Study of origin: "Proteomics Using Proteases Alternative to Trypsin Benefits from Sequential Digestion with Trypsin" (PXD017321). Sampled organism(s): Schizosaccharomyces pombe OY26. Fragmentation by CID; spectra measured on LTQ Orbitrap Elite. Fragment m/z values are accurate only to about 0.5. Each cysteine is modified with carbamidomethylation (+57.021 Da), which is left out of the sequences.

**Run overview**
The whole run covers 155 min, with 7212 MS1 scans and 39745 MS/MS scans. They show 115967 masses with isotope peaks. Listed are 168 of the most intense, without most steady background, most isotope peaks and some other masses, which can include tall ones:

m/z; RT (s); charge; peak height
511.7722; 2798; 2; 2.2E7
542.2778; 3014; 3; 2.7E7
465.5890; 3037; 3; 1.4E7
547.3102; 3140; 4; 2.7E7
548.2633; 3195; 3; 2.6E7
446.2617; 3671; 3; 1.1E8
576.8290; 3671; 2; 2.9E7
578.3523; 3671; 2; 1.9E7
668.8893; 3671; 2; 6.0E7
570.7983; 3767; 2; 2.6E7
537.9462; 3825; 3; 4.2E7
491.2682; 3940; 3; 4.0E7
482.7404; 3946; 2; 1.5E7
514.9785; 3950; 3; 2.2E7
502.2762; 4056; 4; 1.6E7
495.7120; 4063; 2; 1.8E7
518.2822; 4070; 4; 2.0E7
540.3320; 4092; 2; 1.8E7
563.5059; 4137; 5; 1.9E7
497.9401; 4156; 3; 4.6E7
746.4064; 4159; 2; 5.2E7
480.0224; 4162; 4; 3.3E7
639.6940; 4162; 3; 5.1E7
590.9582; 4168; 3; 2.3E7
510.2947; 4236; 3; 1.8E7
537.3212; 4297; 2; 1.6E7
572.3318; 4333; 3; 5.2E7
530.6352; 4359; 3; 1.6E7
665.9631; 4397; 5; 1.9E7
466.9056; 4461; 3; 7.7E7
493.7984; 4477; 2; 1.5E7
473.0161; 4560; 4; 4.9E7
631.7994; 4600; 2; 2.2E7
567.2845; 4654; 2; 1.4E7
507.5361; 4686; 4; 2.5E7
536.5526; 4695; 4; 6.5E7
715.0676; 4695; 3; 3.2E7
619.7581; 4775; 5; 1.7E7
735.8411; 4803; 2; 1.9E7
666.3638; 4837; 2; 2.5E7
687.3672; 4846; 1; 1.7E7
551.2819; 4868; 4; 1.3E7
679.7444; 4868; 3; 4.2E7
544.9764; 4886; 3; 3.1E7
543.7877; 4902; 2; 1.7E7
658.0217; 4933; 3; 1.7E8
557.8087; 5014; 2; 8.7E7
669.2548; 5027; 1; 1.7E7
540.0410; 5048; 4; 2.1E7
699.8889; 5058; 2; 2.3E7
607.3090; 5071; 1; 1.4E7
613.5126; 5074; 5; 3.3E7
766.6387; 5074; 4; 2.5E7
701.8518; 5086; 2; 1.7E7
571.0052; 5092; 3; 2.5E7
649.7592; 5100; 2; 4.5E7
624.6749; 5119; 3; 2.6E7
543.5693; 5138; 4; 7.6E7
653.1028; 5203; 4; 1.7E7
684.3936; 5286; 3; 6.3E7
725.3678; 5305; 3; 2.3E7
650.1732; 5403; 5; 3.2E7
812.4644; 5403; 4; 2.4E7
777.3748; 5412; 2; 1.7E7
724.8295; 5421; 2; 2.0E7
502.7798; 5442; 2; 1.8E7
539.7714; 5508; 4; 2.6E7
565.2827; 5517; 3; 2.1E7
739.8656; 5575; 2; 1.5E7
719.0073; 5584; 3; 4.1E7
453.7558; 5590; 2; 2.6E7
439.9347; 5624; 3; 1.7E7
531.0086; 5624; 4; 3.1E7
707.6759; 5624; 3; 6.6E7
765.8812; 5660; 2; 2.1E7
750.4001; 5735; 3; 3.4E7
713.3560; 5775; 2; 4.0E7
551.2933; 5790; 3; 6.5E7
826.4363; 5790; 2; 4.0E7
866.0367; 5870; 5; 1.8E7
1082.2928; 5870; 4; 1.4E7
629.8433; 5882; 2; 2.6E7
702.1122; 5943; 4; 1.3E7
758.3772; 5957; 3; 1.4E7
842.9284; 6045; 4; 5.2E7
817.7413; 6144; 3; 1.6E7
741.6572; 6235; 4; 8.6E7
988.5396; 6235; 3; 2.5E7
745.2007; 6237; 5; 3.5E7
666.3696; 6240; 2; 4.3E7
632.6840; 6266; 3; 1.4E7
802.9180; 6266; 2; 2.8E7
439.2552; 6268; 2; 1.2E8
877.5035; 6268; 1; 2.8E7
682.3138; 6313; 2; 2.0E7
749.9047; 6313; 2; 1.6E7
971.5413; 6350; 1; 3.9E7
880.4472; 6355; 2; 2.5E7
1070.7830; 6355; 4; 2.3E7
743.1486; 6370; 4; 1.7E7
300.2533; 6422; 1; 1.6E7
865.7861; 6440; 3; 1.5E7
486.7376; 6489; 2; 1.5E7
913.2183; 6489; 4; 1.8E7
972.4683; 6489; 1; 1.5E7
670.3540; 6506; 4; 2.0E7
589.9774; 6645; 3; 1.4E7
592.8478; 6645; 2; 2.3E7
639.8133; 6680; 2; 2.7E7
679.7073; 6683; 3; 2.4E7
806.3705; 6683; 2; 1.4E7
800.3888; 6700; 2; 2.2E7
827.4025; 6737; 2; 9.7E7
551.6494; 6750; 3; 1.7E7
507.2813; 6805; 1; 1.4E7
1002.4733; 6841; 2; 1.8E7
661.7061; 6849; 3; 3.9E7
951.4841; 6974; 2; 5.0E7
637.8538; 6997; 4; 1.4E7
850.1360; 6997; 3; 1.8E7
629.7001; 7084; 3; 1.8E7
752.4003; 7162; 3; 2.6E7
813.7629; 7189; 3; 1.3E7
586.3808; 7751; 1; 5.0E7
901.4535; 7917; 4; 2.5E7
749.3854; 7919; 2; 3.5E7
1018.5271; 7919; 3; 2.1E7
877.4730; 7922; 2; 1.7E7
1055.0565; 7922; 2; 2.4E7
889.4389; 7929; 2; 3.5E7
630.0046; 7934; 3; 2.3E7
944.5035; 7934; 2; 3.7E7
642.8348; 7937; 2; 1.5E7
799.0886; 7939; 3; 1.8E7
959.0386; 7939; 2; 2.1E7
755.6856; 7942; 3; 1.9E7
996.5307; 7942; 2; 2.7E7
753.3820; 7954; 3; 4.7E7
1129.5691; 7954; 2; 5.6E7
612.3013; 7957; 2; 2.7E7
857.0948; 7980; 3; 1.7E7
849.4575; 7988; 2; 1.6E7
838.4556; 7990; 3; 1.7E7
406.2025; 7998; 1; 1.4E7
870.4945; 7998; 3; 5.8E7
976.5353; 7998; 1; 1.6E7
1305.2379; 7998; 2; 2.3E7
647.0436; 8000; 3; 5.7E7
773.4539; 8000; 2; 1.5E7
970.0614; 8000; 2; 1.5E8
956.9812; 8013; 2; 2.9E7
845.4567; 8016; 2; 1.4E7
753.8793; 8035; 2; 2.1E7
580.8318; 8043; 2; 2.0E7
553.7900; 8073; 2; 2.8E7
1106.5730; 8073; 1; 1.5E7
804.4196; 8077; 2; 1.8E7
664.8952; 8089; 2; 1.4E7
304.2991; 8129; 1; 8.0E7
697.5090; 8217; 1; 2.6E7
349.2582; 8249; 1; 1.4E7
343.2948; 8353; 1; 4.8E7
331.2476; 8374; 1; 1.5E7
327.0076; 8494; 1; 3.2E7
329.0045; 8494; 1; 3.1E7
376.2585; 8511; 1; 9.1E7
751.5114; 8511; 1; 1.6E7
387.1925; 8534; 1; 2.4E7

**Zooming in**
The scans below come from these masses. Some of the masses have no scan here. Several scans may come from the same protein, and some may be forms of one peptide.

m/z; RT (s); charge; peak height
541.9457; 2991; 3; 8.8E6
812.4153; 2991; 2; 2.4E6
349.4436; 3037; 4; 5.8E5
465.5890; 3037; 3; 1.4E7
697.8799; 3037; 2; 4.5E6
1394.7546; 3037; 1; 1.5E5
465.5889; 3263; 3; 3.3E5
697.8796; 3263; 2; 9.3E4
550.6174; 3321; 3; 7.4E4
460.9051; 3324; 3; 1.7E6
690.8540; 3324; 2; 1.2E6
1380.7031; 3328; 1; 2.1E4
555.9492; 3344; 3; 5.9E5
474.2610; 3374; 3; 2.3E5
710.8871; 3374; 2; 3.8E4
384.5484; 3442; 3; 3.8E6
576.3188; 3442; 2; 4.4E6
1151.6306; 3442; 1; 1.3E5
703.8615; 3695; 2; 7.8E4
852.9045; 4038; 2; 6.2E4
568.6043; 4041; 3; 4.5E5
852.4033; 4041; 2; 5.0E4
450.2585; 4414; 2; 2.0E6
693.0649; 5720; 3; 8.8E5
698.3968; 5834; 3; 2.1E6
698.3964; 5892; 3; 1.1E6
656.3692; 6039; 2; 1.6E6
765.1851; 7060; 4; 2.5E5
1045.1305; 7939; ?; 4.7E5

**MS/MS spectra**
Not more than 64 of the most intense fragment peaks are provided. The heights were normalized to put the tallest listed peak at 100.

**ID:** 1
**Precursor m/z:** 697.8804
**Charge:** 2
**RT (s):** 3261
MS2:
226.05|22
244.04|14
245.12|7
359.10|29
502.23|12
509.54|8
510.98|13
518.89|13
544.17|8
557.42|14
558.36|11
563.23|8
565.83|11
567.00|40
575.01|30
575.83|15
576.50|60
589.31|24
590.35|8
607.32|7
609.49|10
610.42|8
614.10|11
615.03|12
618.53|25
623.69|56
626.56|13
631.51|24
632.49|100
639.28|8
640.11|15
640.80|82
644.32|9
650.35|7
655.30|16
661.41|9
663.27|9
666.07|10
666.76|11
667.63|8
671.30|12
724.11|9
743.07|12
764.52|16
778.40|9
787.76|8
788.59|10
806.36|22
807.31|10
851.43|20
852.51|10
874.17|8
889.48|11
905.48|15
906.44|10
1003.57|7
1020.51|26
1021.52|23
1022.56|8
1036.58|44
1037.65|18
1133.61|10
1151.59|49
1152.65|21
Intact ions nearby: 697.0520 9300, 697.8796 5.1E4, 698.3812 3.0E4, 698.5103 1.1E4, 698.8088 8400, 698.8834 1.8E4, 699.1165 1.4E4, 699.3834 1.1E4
Shortlist:
  DKDGKYVSKELI (confidence 99%)
Matched peaks:
m/z 226.05: b(2)-H2O
m/z 244.04: b(2)
m/z 245.12: y(2)
m/z 359.10: b(3)
m/z 502.23: y(4)
m/z 518.89: y(9)++
m/z 544.17: b(5)
m/z 576.50: y(10)++
m/z 589.31: y(5)
m/z 590.35: y(5) M+1
m/z 632.49: b(11)++
m/z 640.80: y(11)++
m/z 778.40: a(7)
m/z 806.36: b(7)
m/z 807.31: b(7) M+1
m/z 851.43: y(7)
m/z 852.51: y(7) M+1
m/z 1003.57: b(9)-H2O
m/z 1036.58: y(9)
m/z 1037.65: y(9) M+1
m/z 1133.61: y(10)-H2O
m/z 1151.59: y(10)
m/z 1152.65: y(10) M+1

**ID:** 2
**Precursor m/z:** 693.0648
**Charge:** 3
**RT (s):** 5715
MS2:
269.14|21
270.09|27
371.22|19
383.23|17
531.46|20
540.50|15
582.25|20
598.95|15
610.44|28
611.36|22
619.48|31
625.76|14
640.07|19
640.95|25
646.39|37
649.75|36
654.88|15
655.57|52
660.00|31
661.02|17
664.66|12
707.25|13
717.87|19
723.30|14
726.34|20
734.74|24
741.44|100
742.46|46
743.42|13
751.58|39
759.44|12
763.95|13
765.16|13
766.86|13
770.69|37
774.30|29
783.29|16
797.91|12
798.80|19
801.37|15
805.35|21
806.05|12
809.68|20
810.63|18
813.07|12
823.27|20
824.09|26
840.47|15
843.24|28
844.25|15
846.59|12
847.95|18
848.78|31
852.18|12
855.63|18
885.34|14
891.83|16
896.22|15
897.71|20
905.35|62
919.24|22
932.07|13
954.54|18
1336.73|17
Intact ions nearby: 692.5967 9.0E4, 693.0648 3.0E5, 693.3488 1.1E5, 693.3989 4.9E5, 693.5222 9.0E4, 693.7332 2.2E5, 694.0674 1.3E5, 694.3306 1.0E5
Shortlist:
  (+26.02)-DQIVKRELATGVPIVYHL (confidence 85%)
  none of these (confidence 15%)
Matched peaks:
m/z 269.14: y(2)
m/z 270.09: b(2)
m/z 371.22: y(6)++
m/z 383.23: b(3)
m/z 531.46: b(9)-H2O++ or y(4)
m/z 540.50: b(9)++
m/z 610.44: b(5) or b(11)-H2O++
m/z 619.48: b(11)++
m/z 646.39: y(17)+++
m/z 649.75: b(17)+++
m/z 660.00: b(12)-H2O++
m/z 734.74: y(13)++
m/z 741.44: y(6)
m/z 742.46: y(6) M+1
m/z 765.16: b(14)-H2O++
m/z 774.30: b(14)++
m/z 798.80: y(14)++
m/z 840.47: y(7)
m/z 847.95: y(15)++
m/z 905.35: b(16)++
m/z 1336.73: b(12)

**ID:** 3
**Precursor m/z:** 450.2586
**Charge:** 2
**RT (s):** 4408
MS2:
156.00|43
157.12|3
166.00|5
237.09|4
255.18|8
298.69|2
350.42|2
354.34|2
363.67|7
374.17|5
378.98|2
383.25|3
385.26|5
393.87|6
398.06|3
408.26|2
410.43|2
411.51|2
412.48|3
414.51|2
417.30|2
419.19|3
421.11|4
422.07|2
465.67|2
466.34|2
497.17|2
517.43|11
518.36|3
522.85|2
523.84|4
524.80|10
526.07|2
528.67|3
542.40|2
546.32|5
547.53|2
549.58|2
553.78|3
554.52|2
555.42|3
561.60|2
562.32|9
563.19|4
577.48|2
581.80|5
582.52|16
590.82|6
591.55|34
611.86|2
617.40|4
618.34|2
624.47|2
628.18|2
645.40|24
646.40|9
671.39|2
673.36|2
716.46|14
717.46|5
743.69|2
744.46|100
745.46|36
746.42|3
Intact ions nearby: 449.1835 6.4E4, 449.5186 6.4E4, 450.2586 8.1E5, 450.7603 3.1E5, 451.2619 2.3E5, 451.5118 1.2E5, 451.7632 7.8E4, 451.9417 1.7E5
Shortlist:
  (+42.01)-ALRYVVH (confidence 99%)
Matched peaks:
m/z 156.00: y(1)
m/z 255.18: y(2)
m/z 383.25: b(3)
m/z 517.43: y(4)
m/z 546.32: b(4)
m/z 617.40: a(5)
m/z 645.40: b(5)
m/z 646.40: b(5) M+1
m/z 716.46: a(6)
m/z 744.46: b(6)
m/z 745.46: b(6) M+1

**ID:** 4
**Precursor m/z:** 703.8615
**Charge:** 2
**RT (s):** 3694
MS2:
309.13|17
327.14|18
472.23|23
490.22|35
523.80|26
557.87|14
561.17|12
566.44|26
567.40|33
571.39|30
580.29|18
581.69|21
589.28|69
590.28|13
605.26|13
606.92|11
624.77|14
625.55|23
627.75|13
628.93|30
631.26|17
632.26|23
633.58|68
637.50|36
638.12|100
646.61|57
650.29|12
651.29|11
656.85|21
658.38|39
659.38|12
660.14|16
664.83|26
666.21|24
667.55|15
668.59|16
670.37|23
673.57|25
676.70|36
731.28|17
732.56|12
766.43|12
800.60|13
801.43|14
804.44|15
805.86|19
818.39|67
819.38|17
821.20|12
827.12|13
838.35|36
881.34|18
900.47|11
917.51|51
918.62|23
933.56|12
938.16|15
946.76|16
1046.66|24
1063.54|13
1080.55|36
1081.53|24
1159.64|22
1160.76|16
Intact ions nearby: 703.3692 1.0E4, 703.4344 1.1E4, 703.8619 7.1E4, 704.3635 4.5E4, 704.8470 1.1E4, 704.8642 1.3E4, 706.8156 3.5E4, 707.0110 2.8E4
Shortlist:
  (+26.02)-DGKYVSKELIDN (confidence 80%)
  none of these (confidence 20%)
Matched peaks:
m/z 309.13: b(3)-H2O
m/z 327.14: b(3)
m/z 472.23: b(4)-H2O
m/z 490.22: b(4)
m/z 589.28: b(5)
m/z 590.28: b(5) M+1
m/z 633.58: y(11)++
m/z 638.12: b(11)++
m/z 658.38: b(6)-H2O
m/z 659.38: b(6)-H2O M+1
m/z 731.28: y(6)
m/z 801.43: y(7)-NH3
m/z 804.44: b(7)
m/z 818.39: y(7)
m/z 819.38: y(7) M+1
m/z 900.47: y(8)-NH3
m/z 917.51: y(8)
m/z 918.62: y(8) M+1
m/z 933.56: b(8)
m/z 1046.66: b(9)
m/z 1063.54: y(9)-NH3
m/z 1080.55: y(9)
m/z 1081.53: y(9) M+1
m/z 1159.64: b(10)
m/z 1160.76: b(10) M+1

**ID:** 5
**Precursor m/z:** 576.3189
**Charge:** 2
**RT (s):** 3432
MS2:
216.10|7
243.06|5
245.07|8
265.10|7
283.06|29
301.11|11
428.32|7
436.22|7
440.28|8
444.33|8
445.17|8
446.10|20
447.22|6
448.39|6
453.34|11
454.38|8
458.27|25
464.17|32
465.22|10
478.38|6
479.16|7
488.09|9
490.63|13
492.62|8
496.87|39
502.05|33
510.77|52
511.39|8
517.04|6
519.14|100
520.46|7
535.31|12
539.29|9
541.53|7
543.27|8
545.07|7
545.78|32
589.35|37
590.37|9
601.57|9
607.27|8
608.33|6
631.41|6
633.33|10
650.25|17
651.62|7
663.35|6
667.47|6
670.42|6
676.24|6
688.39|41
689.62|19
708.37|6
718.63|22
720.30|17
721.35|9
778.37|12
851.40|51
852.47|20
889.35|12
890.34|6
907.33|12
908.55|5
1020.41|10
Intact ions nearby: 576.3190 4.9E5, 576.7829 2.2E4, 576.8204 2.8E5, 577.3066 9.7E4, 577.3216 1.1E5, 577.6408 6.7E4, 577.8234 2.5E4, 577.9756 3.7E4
Against scan 1, the neutral mass is about 243.12 Da lighter. Recurring here: scan 1's y(2), y(5), y(7) and y(9)++. Moved by the same mass, divided by the ion's charge: scan 1's b(5) to 301.11 (b(3) here), b(11)++ to 510.77 (b(9)++ here).
Shortlist:
  DGKYVSKELI (confidence 99%)
Matched peaks:
m/z 245.07: y(2)
m/z 283.06: b(3)-H2O
m/z 301.11: b(3)
m/z 436.22: a(4)
m/z 446.10: b(4)-H2O
m/z 464.17: b(4)
m/z 465.22: b(4) M+1
m/z 510.77: b(9)++
m/z 519.14: y(9)++
m/z 589.35: y(5)
m/z 590.37: y(5) M+1
m/z 633.33: b(6)-NH3
m/z 650.25: b(6)
m/z 670.42: y(6)-H2O
m/z 688.39: y(6)
m/z 778.37: b(7)
m/z 851.40: y(7)
m/z 852.47: y(7) M+1
m/z 889.35: b(8)-H2O
m/z 907.33: b(8)
m/z 1020.41: b(9)

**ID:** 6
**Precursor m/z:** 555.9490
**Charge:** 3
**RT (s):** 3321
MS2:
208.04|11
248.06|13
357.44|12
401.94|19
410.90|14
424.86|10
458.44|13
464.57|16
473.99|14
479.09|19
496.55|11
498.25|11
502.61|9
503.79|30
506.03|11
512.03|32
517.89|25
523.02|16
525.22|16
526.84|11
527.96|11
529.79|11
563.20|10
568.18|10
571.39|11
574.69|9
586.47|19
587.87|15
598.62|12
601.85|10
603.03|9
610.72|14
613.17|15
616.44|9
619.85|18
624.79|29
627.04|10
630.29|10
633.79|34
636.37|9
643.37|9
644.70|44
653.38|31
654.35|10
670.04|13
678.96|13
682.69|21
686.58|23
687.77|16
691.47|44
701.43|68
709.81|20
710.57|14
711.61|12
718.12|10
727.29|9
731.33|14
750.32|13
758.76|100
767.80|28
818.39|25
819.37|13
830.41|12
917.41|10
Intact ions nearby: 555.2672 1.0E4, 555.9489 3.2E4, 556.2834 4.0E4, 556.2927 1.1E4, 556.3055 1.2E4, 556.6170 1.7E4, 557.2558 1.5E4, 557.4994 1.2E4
Shortlist:
  (+42.01)-DKDGKYVSKELIDN (confidence 55%)
  none of these (confidence 45%)
Matched peaks:
m/z 248.06: y(2)
m/z 424.86: b(7)++
m/z 512.03: b(13)+++
m/z 633.79: y(11)++
m/z 653.38: b(11)++
m/z 709.81: b(12)++
m/z 731.33: y(6) or b(6)-H2O
m/z 818.39: y(7)
m/z 819.37: y(7) M+1
m/z 917.41: y(8)

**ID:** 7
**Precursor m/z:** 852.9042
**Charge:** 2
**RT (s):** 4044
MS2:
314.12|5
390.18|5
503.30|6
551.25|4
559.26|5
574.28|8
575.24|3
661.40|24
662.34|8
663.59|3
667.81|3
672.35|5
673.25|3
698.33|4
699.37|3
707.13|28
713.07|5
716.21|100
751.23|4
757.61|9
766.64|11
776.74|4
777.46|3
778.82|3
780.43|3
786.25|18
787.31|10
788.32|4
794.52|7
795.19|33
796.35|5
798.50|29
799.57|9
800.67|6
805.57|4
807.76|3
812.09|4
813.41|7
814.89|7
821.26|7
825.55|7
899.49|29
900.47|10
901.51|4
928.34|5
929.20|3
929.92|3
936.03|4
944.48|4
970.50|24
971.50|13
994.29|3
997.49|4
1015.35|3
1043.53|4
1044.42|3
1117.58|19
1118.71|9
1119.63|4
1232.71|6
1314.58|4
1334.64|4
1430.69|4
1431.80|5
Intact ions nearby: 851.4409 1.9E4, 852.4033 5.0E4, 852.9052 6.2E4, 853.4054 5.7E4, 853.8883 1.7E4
Shortlist:
  DGTPTDFATHSALGGTR picked at isotope +1 (confidence 99%)
Matched peaks:
m/z 390.18: y(4)
m/z 503.30: y(5)
m/z 574.28: y(6)
m/z 575.24: y(6) M+1
m/z 661.40: y(7)
m/z 662.34: y(7) M+1
m/z 707.13: y(14)-H2O++
m/z 716.21: b(7)-H2O or y(14)++
m/z 757.61: y(15)-H2O++
m/z 766.64: y(15)++
m/z 780.43: y(8)-H2O
m/z 795.19: y(16)++
m/z 798.50: y(8)
m/z 799.57: y(8) M+1
m/z 899.49: y(9)
m/z 900.47: y(9) M+1
m/z 970.50: y(10)
m/z 971.50: y(10) M+1
m/z 1043.53: b(10)
m/z 1117.58: y(11)
m/z 1118.71: y(11) M+1
m/z 1232.71: y(12)
m/z 1314.58: b(13)
m/z 1430.69: y(14)

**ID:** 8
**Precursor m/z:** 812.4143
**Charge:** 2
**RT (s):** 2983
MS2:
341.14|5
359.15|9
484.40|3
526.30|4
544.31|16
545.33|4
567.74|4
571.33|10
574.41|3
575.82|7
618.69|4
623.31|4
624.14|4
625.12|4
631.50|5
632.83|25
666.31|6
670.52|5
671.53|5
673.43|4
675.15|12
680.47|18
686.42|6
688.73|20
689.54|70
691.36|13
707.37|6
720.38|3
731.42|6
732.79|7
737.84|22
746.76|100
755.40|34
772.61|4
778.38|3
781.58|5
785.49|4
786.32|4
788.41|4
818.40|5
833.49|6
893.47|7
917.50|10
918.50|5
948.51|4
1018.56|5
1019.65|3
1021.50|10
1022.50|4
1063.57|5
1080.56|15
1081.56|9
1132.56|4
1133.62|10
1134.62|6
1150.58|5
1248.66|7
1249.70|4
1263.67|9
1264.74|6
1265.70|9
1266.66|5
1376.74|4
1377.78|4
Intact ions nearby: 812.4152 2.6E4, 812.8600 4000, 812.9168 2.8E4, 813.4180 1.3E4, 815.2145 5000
Compared with scan 1, the neutral mass is about 229.07 Da heavier. Recurring here: scan 1's b(3) and b(5). Moved by the same mass, divided by the ion's charge: that scan's b(11)++ to 746.76 (b(13)++ here), y(4) to 731.42 (y(6) here), y(5) to 818.40 (y(7) here), y(7) to 1080.56 (y(9) here), y(9) to 1265.70 (y(11) here).
Shortlist:
  DKDGKYVSKELIDN (confidence 99%)
Matched peaks:
m/z 341.14: b(3)-H2O
m/z 359.15: b(3)
m/z 526.30: b(5)-H2O
m/z 544.31: b(5)
m/z 545.33: b(5) M+1
m/z 707.37: b(6)
m/z 731.42: y(6)
m/z 746.76: b(13)++
m/z 755.40: y(13)++
m/z 778.38: a(7)
m/z 788.41: b(7)-H2O
m/z 818.40: y(7)
m/z 893.47: b(8)
m/z 917.50: y(8)
m/z 918.50: y(8) M+1
m/z 1021.50: b(9)
m/z 1022.50: b(9) M+1
m/z 1063.57: y(9)-NH3
m/z 1080.56: y(9)
m/z 1081.56: y(9) M+1
m/z 1132.56: b(10)-H2O
m/z 1133.62: b(10)-NH3
m/z 1134.62: b(10)-NH3 M+1
m/z 1150.58: b(10)
m/z 1248.66: y(11)-NH3
m/z 1249.70: y(11)-NH3 M+1
m/z 1263.67: b(11)
m/z 1264.74: b(11) M+1
m/z 1265.70: y(11)
m/z 1266.66: y(11) M+1
m/z 1376.74: b(12)
m/z 1377.78: b(12) M+1

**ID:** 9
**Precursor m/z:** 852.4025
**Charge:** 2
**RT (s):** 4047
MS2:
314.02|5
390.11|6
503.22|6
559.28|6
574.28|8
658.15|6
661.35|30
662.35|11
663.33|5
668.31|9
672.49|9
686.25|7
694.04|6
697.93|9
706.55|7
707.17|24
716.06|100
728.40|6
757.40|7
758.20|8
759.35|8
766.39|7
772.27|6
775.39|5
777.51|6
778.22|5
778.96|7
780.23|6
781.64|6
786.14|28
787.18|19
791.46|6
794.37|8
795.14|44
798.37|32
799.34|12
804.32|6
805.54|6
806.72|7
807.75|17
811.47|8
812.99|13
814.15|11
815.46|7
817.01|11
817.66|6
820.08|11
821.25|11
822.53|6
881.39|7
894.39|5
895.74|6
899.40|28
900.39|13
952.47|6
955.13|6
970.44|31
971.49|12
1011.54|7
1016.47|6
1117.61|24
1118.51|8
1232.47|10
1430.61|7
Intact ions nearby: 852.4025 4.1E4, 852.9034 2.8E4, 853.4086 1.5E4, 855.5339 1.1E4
Shortlist:
  DGTPTDFATHSALGGTR (confidence 99%)
Matched peaks:
m/z 390.11: y(4)
m/z 503.22: y(5)
m/z 574.28: y(6)
m/z 661.35: y(7)
m/z 662.35: y(7) M+1
m/z 716.06: y(14)++
m/z 766.39: y(15)++
m/z 795.14: y(16)++
m/z 798.37: y(8)
m/z 799.34: y(8) M+1
m/z 881.39: y(9)-H2O
m/z 899.40: y(9)
m/z 900.39: y(9) M+1
m/z 952.47: y(10)-H2O
m/z 970.44: y(10)
m/z 971.49: y(10) M+1
m/z 1117.61: y(11)
m/z 1118.51: y(11) M+1
m/z 1232.47: y(12)
m/z 1430.61: y(14)

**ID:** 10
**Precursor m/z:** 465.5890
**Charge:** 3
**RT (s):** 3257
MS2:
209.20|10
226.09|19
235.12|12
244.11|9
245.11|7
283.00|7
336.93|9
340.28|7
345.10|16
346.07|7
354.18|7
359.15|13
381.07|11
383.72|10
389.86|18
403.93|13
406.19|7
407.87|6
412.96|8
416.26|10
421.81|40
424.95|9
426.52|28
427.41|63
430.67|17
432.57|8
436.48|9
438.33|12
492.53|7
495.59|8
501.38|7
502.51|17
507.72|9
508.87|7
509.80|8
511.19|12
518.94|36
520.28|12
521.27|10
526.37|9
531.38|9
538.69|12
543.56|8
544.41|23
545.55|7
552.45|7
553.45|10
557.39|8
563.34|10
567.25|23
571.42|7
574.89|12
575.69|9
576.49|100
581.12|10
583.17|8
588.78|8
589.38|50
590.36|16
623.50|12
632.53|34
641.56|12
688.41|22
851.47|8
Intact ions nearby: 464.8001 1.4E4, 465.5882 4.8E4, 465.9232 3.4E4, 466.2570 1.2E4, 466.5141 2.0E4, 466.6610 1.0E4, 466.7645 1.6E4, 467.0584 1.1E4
Same neutral mass as scan 1, at another charge and at about the same time. The peaks in common include scan 1's b(2), b(3), b(5), b(11)++, y(5), y(7), y(9)++ and y(10)++.
Shortlist:
  DKDGKYVSKELI (confidence 99%)
Matched peaks:
m/z 244.11: b(2)
m/z 354.18: b(6)++
m/z 359.15: b(3)
m/z 403.93: b(7)++
m/z 416.26: b(4)
m/z 426.52: y(7)++
m/z 427.41: y(11)+++
m/z 509.80: y(9)-H2O++
m/z 518.94: y(9)++
m/z 544.41: b(5)
m/z 545.55: b(5) M+1
m/z 571.42: y(5)-H2O
m/z 576.49: y(10)++
m/z 589.38: y(5)
m/z 590.36: y(5) M+1
m/z 623.50: b(11)-H2O++
m/z 632.53: b(11)++
m/z 688.41: y(6)
m/z 851.47: y(7)

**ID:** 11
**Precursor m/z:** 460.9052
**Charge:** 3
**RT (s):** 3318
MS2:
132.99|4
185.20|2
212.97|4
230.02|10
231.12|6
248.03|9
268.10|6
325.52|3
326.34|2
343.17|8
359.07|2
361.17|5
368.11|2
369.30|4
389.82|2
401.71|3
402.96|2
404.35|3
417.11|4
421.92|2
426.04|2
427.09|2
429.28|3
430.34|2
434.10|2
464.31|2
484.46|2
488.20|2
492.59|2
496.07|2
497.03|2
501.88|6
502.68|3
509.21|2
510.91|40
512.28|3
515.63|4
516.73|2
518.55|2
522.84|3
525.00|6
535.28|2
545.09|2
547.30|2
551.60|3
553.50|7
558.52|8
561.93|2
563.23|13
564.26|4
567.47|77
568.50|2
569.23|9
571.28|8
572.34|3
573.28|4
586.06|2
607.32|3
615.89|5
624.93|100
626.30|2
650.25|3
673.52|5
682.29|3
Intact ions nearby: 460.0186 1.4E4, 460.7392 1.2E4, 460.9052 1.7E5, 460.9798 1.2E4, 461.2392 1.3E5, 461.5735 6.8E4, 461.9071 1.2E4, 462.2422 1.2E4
Compared with scan 5, the neutral mass is about 229.07 Da heavier. Shared peaks include scan 5's b(4), b(6) and b(9)++.
Shortlist:
  DGKYVSKELIDN (confidence 99%)
Matched peaks:
m/z 132.99: y(1)
m/z 230.02: y(2)-H2O
m/z 248.03: y(2)
m/z 361.17: y(3)
m/z 464.31: b(4)
m/z 510.91: b(9)++
m/z 558.52: b(10)-H2O++
m/z 563.23: b(5)
m/z 564.26: b(5) M+1
m/z 567.47: b(10)++
m/z 624.93: b(11)++
m/z 650.25: b(6)

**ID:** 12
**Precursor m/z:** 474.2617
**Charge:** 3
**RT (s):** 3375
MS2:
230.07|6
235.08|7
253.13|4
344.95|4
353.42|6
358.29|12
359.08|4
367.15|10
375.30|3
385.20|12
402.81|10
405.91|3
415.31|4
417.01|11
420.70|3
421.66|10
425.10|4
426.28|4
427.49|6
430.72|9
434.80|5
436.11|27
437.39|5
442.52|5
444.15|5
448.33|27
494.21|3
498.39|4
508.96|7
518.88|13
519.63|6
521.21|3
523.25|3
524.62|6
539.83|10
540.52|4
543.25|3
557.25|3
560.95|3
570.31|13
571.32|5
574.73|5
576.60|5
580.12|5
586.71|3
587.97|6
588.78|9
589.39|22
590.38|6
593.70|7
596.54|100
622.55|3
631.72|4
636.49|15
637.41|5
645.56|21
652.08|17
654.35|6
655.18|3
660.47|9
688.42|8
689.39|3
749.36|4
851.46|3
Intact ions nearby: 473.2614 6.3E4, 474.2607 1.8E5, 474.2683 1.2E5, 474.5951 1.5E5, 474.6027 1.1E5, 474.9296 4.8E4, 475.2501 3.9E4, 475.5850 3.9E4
Relative to scan 1, this peptide measures about 26.02 Da heavier. The peaks in common include that scan's y(5), y(7) and y(9)++. Shifted by that mass, divided by the ion's charge: scan 1's b(3) to 385.20, b(5) to 570.31, b(11)++ to 645.56.
Shortlist:
  (+26.02)-DKDGKYVSKELI (confidence 90%)
Matched peaks:
m/z 358.29: b(6)-H2O++
m/z 367.15: b(3)-H2O or b(6)++
m/z 385.20: b(3)
m/z 417.01: b(7)++
m/z 426.28: y(7)++
m/z 430.72: b(11)+++
m/z 518.88: y(9)++
m/z 570.31: b(5)
m/z 588.78: b(10)++
m/z 589.39: y(5)
m/z 590.38: y(5) M+1
m/z 636.49: b(11)-H2O++
m/z 645.56: b(11)++
m/z 688.42: y(6)
m/z 689.39: y(6) M+1
m/z 851.46: y(7)

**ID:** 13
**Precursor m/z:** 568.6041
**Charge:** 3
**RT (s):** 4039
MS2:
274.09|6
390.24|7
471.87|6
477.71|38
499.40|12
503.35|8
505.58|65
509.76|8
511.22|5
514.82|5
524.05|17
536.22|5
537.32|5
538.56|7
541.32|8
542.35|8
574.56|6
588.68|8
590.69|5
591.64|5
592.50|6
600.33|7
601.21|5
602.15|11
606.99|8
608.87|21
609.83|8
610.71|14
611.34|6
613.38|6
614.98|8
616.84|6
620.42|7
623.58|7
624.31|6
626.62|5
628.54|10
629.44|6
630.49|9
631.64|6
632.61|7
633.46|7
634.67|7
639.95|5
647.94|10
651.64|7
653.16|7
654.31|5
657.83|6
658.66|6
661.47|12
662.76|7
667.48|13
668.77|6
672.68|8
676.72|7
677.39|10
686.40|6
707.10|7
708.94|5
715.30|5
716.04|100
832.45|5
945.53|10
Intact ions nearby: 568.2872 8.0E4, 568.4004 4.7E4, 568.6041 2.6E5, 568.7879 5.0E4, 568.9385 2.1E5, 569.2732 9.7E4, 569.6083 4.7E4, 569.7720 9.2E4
Same neutral mass as scan 9, in a different charge state and at about the same time. The peaks in common include that scan's y(4), y(5), y(7) and y(14)++.
Shortlist:
  DGTPTDFATHSALGGTR (confidence 99%)
Matched peaks:
m/z 274.09: b(3)
m/z 390.24: y(4)
m/z 477.71: y(14)+++
m/z 503.35: y(5)
m/z 616.84: y(12)++
m/z 661.47: y(7)
m/z 667.48: y(13)++
m/z 677.39: b(14)-H2O++
m/z 686.40: b(14)++
m/z 716.04: y(14)++

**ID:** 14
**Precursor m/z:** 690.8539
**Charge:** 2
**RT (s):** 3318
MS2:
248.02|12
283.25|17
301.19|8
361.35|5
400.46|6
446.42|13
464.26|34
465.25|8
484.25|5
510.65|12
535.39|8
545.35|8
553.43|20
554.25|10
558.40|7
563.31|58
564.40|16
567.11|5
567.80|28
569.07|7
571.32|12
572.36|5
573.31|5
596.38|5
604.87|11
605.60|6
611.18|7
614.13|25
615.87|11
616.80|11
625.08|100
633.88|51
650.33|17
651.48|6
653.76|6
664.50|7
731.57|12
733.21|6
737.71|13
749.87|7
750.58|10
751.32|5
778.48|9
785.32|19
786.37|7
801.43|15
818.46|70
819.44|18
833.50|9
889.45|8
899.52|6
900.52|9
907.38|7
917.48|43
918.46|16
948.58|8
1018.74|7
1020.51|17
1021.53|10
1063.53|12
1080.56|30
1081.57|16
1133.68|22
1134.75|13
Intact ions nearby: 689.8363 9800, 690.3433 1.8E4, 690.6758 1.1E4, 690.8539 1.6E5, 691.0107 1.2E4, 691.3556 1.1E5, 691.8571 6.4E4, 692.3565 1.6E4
Same neutral mass as scan 11, in a different charge state and at about the same time. Recurring here: scan 11's b(4), b(5), b(6), b(11)++, y(2) and y(3).
Shortlist:
  DGKYVSKELIDN (confidence 99%)
Matched peaks:
m/z 248.02: y(2)
m/z 283.25: b(3)-H2O
m/z 301.19: b(3)
m/z 361.35: y(3)
m/z 464.26: b(4)
m/z 465.25: b(4) M+1
m/z 535.39: a(5)
m/z 545.35: b(5)-H2O
m/z 563.31: b(5)
m/z 564.40: b(5) M+1
m/z 604.87: y(10)++
m/z 625.08: b(11)++
m/z 650.33: b(6)
m/z 651.48: b(6) M+1
m/z 778.48: b(7)
m/z 801.43: y(7)-NH3
m/z 818.46: y(7)
m/z 819.44: y(7) M+1
m/z 889.45: b(8)-H2O
m/z 899.52: y(8)-H2O
m/z 900.52: y(8)-NH3
m/z 907.38: b(8)
m/z 917.48: y(8)
m/z 918.46: y(8) M+1
m/z 1020.51: b(9)
m/z 1021.53: b(9) M+1
m/z 1063.53: y(9)-NH3
m/z 1080.56: y(9)
m/z 1081.57: y(9) M+1
m/z 1133.68: b(10)
m/z 1134.75: b(10) M+1

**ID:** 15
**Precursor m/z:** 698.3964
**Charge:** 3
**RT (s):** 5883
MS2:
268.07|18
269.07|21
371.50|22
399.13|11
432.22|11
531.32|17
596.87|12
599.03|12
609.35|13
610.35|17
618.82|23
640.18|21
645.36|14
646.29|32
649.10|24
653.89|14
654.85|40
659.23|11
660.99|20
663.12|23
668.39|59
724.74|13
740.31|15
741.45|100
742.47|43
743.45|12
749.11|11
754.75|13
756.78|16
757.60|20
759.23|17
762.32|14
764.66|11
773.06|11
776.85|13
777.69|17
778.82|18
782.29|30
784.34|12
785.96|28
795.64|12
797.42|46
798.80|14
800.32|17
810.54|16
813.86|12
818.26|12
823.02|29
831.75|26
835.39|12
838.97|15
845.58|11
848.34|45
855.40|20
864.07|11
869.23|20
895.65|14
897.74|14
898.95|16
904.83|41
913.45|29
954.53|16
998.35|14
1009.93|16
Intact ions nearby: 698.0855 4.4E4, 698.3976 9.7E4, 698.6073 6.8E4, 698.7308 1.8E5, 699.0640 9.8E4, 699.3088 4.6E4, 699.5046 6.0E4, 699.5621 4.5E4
Compared with scan 2, this peptide measures about 15.99 Da heavier. The peaks in common include scan 2's y(2), y(6), y(15)++ and y(17)+++. Moved by the same mass, divided by the ion's charge: that scan's b(3) to 399.13, b(17)+++ to 654.85.
Shortlist:
  (+42.01)-DQIVKRELATGVPIVYHL (confidence 80%)
  none of these (confidence 20%)
Matched peaks:
m/z 268.07: b(2)-H2O
m/z 269.07: y(2)
m/z 399.13: b(3)
m/z 432.22: y(3)
m/z 531.32: y(4)
m/z 599.03: b(10)++
m/z 646.29: y(17)+++
m/z 654.85: b(17)+++
m/z 741.45: y(6)
m/z 742.47: y(6) M+1
m/z 782.29: b(6)
m/z 831.75: b(15)++
m/z 848.34: y(15)++
m/z 904.83: y(16)++

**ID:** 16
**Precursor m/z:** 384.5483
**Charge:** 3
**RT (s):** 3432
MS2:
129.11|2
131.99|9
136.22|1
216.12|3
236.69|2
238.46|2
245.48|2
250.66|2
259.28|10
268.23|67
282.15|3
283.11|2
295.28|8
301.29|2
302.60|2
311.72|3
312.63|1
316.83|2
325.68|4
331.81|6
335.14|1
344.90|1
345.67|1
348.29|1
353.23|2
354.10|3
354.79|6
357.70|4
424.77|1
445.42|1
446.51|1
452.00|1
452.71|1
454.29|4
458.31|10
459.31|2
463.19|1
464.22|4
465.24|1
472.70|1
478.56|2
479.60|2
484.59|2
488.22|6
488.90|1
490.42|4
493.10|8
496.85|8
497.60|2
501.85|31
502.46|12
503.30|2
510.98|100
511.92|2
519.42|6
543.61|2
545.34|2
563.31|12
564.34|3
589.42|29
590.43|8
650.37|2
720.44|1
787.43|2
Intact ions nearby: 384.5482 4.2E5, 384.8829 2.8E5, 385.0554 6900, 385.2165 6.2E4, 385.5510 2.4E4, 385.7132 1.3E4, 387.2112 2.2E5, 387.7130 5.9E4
Same neutral mass as scan 5, in a different charge state and at about the same time. Recurring here: that scan's b(4), b(9)++ and y(5).
Shortlist:
  DGKYVSKELI (confidence 99%)
Matched peaks:
m/z 131.99: y(1)
m/z 282.15: b(5)++
m/z 295.28: y(5)++
m/z 325.68: b(6)++
m/z 454.29: b(8)++
m/z 464.22: b(4)
m/z 465.24: b(4) M+1
m/z 490.42: y(8)++
m/z 501.85: b(9)-H2O++
m/z 502.46: y(4)
m/z 503.30: y(4) M+1
m/z 510.98: b(9)++
m/z 563.31: b(5)
m/z 564.34: b(5) M+1
m/z 589.42: y(5)
m/z 590.43: y(5) M+1

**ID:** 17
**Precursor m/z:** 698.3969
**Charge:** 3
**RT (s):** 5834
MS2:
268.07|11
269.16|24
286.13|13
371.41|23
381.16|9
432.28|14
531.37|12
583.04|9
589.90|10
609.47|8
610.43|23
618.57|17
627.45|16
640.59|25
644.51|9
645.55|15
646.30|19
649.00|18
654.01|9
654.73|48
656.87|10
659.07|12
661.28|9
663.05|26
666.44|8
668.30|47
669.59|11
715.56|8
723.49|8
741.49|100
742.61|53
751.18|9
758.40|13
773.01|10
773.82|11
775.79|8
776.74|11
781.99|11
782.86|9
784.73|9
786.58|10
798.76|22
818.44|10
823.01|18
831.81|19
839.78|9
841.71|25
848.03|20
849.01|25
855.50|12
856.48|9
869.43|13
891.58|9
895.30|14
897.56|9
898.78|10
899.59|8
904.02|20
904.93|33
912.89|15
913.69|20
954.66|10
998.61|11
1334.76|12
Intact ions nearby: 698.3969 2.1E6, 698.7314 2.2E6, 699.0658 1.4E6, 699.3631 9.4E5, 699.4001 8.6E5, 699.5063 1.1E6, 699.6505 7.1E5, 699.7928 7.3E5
Against scan 2, the neutral mass is about 16.00 Da heavier. The peaks in common include scan 2's y(2), y(6), y(14)++, y(15)++ and y(17)+++. Moved by the same mass, divided by the ion's charge: that scan's b(2) to 286.13, b(11)++ to 627.45, b(14)++ to 781.99, b(17)+++ to 654.73.
Shortlist:
  (+42.01)-DQIVKRELATGVPIVYHL (confidence 80%)
  none of these (confidence 20%)
Matched peaks:
m/z 268.07: b(2)-H2O
m/z 269.16: y(2)
m/z 286.13: b(2)
m/z 371.41: y(6)++ or a(3)
m/z 381.16: b(3)-H2O
m/z 432.28: y(3)
m/z 531.37: y(4)
m/z 589.90: b(10)-H2O++
m/z 618.57: b(11)-H2O++
m/z 627.45: b(11)++
m/z 644.51: y(5)
m/z 646.30: y(17)+++
m/z 654.73: b(17)+++
m/z 668.30: b(12)-H2O++ or b(12)-NH3++
m/z 723.49: y(6)-H2O
m/z 741.49: y(6)
m/z 742.61: y(6) M+1
m/z 773.01: b(14)-H2O++
m/z 781.99: b(14)++
m/z 798.76: y(14)++
m/z 831.81: b(15)++
m/z 848.03: y(15)++
m/z 897.56: y(8)
m/z 904.93: y(16)++
m/z 998.61: y(9)

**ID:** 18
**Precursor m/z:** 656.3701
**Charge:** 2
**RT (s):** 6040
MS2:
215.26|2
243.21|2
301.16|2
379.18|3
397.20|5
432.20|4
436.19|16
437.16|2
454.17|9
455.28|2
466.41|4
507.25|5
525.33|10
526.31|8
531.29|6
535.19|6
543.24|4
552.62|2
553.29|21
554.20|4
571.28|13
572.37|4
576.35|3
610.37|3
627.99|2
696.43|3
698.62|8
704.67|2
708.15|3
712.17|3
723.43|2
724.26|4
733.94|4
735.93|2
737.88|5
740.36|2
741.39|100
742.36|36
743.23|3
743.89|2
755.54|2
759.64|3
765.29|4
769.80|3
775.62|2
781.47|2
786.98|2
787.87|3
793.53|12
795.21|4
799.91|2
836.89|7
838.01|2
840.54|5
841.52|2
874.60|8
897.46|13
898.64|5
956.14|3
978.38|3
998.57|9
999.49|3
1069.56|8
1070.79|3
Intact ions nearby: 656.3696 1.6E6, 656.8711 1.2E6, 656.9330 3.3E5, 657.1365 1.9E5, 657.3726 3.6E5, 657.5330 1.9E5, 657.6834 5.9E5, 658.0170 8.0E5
Relative to scan 2, this peptide measures about 765.45 Da lighter. Recurring here: that scan's y(6) and y(7). Shifted by that mass: scan 2's b(12) to 571.28 (b(6) here).
Shortlist:
  ELATGVPIVYHL (confidence 99%)
Matched peaks:
m/z 243.21: b(2)
m/z 397.20: b(4)-H2O
m/z 432.20: y(3)
m/z 454.17: b(5)-H2O
m/z 455.28: b(5)-H2O M+1
m/z 531.29: y(4)
m/z 543.24: a(6)
m/z 553.29: b(6)-H2O
m/z 554.20: b(6)-H2O M+1
m/z 571.28: b(6)
m/z 572.37: b(6) M+1
m/z 723.43: y(6)-H2O
m/z 741.39: y(6)
m/z 742.36: y(6) M+1
m/z 781.47: b(8)
m/z 840.54: y(7)
m/z 841.52: y(7) M+1
m/z 897.46: y(8)
m/z 898.64: y(8) M+1
m/z 998.57: y(9)
m/z 999.49: y(9) M+1
m/z 1069.56: y(10)

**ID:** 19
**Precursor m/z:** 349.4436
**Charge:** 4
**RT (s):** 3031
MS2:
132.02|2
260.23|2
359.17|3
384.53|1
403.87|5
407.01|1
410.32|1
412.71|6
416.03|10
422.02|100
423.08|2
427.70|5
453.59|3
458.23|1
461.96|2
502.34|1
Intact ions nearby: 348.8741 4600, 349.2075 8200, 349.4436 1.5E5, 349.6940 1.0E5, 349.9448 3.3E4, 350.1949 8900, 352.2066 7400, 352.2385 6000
The same neutral mass as scan 10, at another charge, but 4 min earlier. The peaks in common include scan 10's b(3), b(4) and b(7)++.
Shortlist:
  DKDGKYVSKELI (confidence 99%)
Matched peaks:
m/z 359.17: b(3)
m/z 403.87: b(7)++
m/z 416.03: b(4)
m/z 422.02: b(11)+++

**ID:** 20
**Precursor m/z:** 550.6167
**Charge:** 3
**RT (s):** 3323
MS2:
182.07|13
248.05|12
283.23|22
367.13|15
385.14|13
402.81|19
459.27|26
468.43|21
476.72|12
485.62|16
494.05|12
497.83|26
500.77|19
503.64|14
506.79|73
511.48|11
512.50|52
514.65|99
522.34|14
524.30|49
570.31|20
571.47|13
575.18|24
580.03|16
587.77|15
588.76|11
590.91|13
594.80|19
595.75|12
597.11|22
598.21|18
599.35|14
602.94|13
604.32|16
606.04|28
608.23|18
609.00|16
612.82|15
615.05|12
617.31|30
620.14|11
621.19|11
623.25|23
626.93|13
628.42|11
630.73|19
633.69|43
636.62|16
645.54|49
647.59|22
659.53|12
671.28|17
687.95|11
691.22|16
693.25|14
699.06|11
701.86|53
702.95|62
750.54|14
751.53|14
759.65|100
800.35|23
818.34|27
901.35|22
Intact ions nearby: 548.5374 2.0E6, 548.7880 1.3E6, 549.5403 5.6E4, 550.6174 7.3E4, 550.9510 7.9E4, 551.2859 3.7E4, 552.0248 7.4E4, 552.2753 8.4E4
Compared with scan 8, this peptide measures about 26.01 Da heavier. Recurring here: scan 8's y(7). Moved by the same mass, divided by the ion's charge: scan 8's b(3) to 385.14, b(5) to 570.31, b(13)++ to 759.65.
Shortlist:
  (+26.02)-DKDGKYVSKELIDN (confidence 85%)
  none of these (confidence 15%)
Matched peaks:
m/z 248.05: y(2)
m/z 367.13: b(3)-H2O or b(6)++
m/z 385.14: b(3)
m/z 459.27: y(8)++
m/z 506.79: b(13)+++
m/z 524.30: b(9)++
m/z 570.31: b(5)
m/z 633.69: y(11)++
m/z 645.54: b(11)++
m/z 701.86: b(12)++
m/z 759.65: b(13)++
m/z 818.34: y(7)

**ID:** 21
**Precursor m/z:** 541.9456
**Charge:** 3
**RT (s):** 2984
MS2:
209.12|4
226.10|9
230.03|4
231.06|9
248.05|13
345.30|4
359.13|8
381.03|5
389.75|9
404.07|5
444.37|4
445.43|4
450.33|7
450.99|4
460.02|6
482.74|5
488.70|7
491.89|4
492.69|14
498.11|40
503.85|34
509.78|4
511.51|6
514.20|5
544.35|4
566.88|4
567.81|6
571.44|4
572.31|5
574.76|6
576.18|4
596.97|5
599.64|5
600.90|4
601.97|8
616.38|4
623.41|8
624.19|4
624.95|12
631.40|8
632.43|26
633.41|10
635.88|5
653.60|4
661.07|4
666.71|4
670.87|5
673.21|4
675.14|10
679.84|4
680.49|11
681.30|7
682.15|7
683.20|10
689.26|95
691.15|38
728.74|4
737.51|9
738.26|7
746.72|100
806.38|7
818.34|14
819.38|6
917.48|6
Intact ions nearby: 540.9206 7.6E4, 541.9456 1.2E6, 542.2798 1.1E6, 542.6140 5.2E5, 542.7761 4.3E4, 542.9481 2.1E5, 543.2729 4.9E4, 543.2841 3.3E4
The same neutral mass as scan 8, at another charge and at about the same time. Shared peaks include that scan's b(3), b(5), b(13)++, y(7) and y(8).
Shortlist:
  DKDGKYVSKELIDN (confidence 99%)
Matched peaks:
m/z 226.10: b(2)-H2O
m/z 230.03: y(2)-H2O
m/z 231.06: y(2)-NH3
m/z 248.05: y(2)
m/z 359.13: b(3)
m/z 498.11: b(13)+++
m/z 503.85: y(13)+++
m/z 544.35: b(5)
m/z 623.41: b(11)-H2O++
m/z 632.43: b(11)++
m/z 689.26: b(12)++ or b(6)-H2O
m/z 691.15: y(12)++
m/z 737.51: b(13)-H2O++
m/z 746.72: b(13)++
m/z 806.38: b(7)
m/z 818.34: y(7)
m/z 819.38: y(7) M+1
m/z 917.48: y(8)

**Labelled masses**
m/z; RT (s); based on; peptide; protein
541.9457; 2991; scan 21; DKDGKYVSKELIDN; gpm1
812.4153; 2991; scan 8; DKDGKYVSKELIDN; gpm1
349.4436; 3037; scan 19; DKDGKYVSKELI; gpm1
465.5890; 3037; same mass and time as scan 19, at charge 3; DKDGKYVSKELI; gpm1
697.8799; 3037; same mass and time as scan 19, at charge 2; DKDGKYVSKELI; gpm1
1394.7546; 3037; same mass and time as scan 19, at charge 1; DKDGKYVSKELI; gpm1
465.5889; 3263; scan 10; DKDGKYVSKELI; gpm1
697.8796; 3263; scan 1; DKDGKYVSKELI; gpm1
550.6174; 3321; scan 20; (+26.02)-DKDGKYVSKELIDN; gpm1
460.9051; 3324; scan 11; DGKYVSKELIDN; gpm1
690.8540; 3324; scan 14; DGKYVSKELIDN; gpm1
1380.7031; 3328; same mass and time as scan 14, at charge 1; DGKYVSKELIDN; gpm1
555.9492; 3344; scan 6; (+42.01)-DKDGKYVSKELIDN (uncertain); gpm1, if the peptide is right
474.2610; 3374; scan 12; (+26.02)-DKDGKYVSKELI; gpm1
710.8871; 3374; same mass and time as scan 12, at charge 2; (+26.02)-DKDGKYVSKELI; gpm1
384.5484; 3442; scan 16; DGKYVSKELI; gpm1
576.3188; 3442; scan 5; DGKYVSKELI; gpm1
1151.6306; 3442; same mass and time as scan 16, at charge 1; DGKYVSKELI; gpm1
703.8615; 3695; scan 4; (+26.02)-DGKYVSKELIDN (uncertain); gpm1, if the peptide is right
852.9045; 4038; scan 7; DGTPTDFATHSALGGTR picked at isotope +1; SPBC1773.06c
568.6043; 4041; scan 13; DGTPTDFATHSALGGTR; SPBC1773.06c
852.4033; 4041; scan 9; DGTPTDFATHSALGGTR; SPBC1773.06c
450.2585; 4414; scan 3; (+42.01)-ALRYVVH; SPBC1773.06c
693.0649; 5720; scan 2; (+26.02)-DQIVKRELATGVPIVYHL; gpm1
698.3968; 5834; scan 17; (+42.01)-DQIVKRELATGVPIVYHL (uncertain); gpm1, if the peptide is right
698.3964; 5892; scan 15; (+42.01)-DQIVKRELATGVPIVYHL (uncertain); gpm1, if the peptide is right
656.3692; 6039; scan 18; ELATGVPIVYHL; gpm1
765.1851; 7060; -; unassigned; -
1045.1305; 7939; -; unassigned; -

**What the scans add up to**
- Scans 1, 2, 5, 8, 10, 11, 12, 14, 16, 18, 19, 20 and 21: 6 peptides of Phosphoglycerate mutase (gpm1, P36623). These scans cover residues 180-211 of its 211 residues. Scans 4, 6, 15 and 17 may belong here too.
- Scans 3, 7, 9 and 13: 2 peptides of Zinc-type alcohol dehydrogenase-like protein C1773.06c (SPBC1773.06c, O94564). These scans cover residues 2-8 and 98-114 of its 346 residues.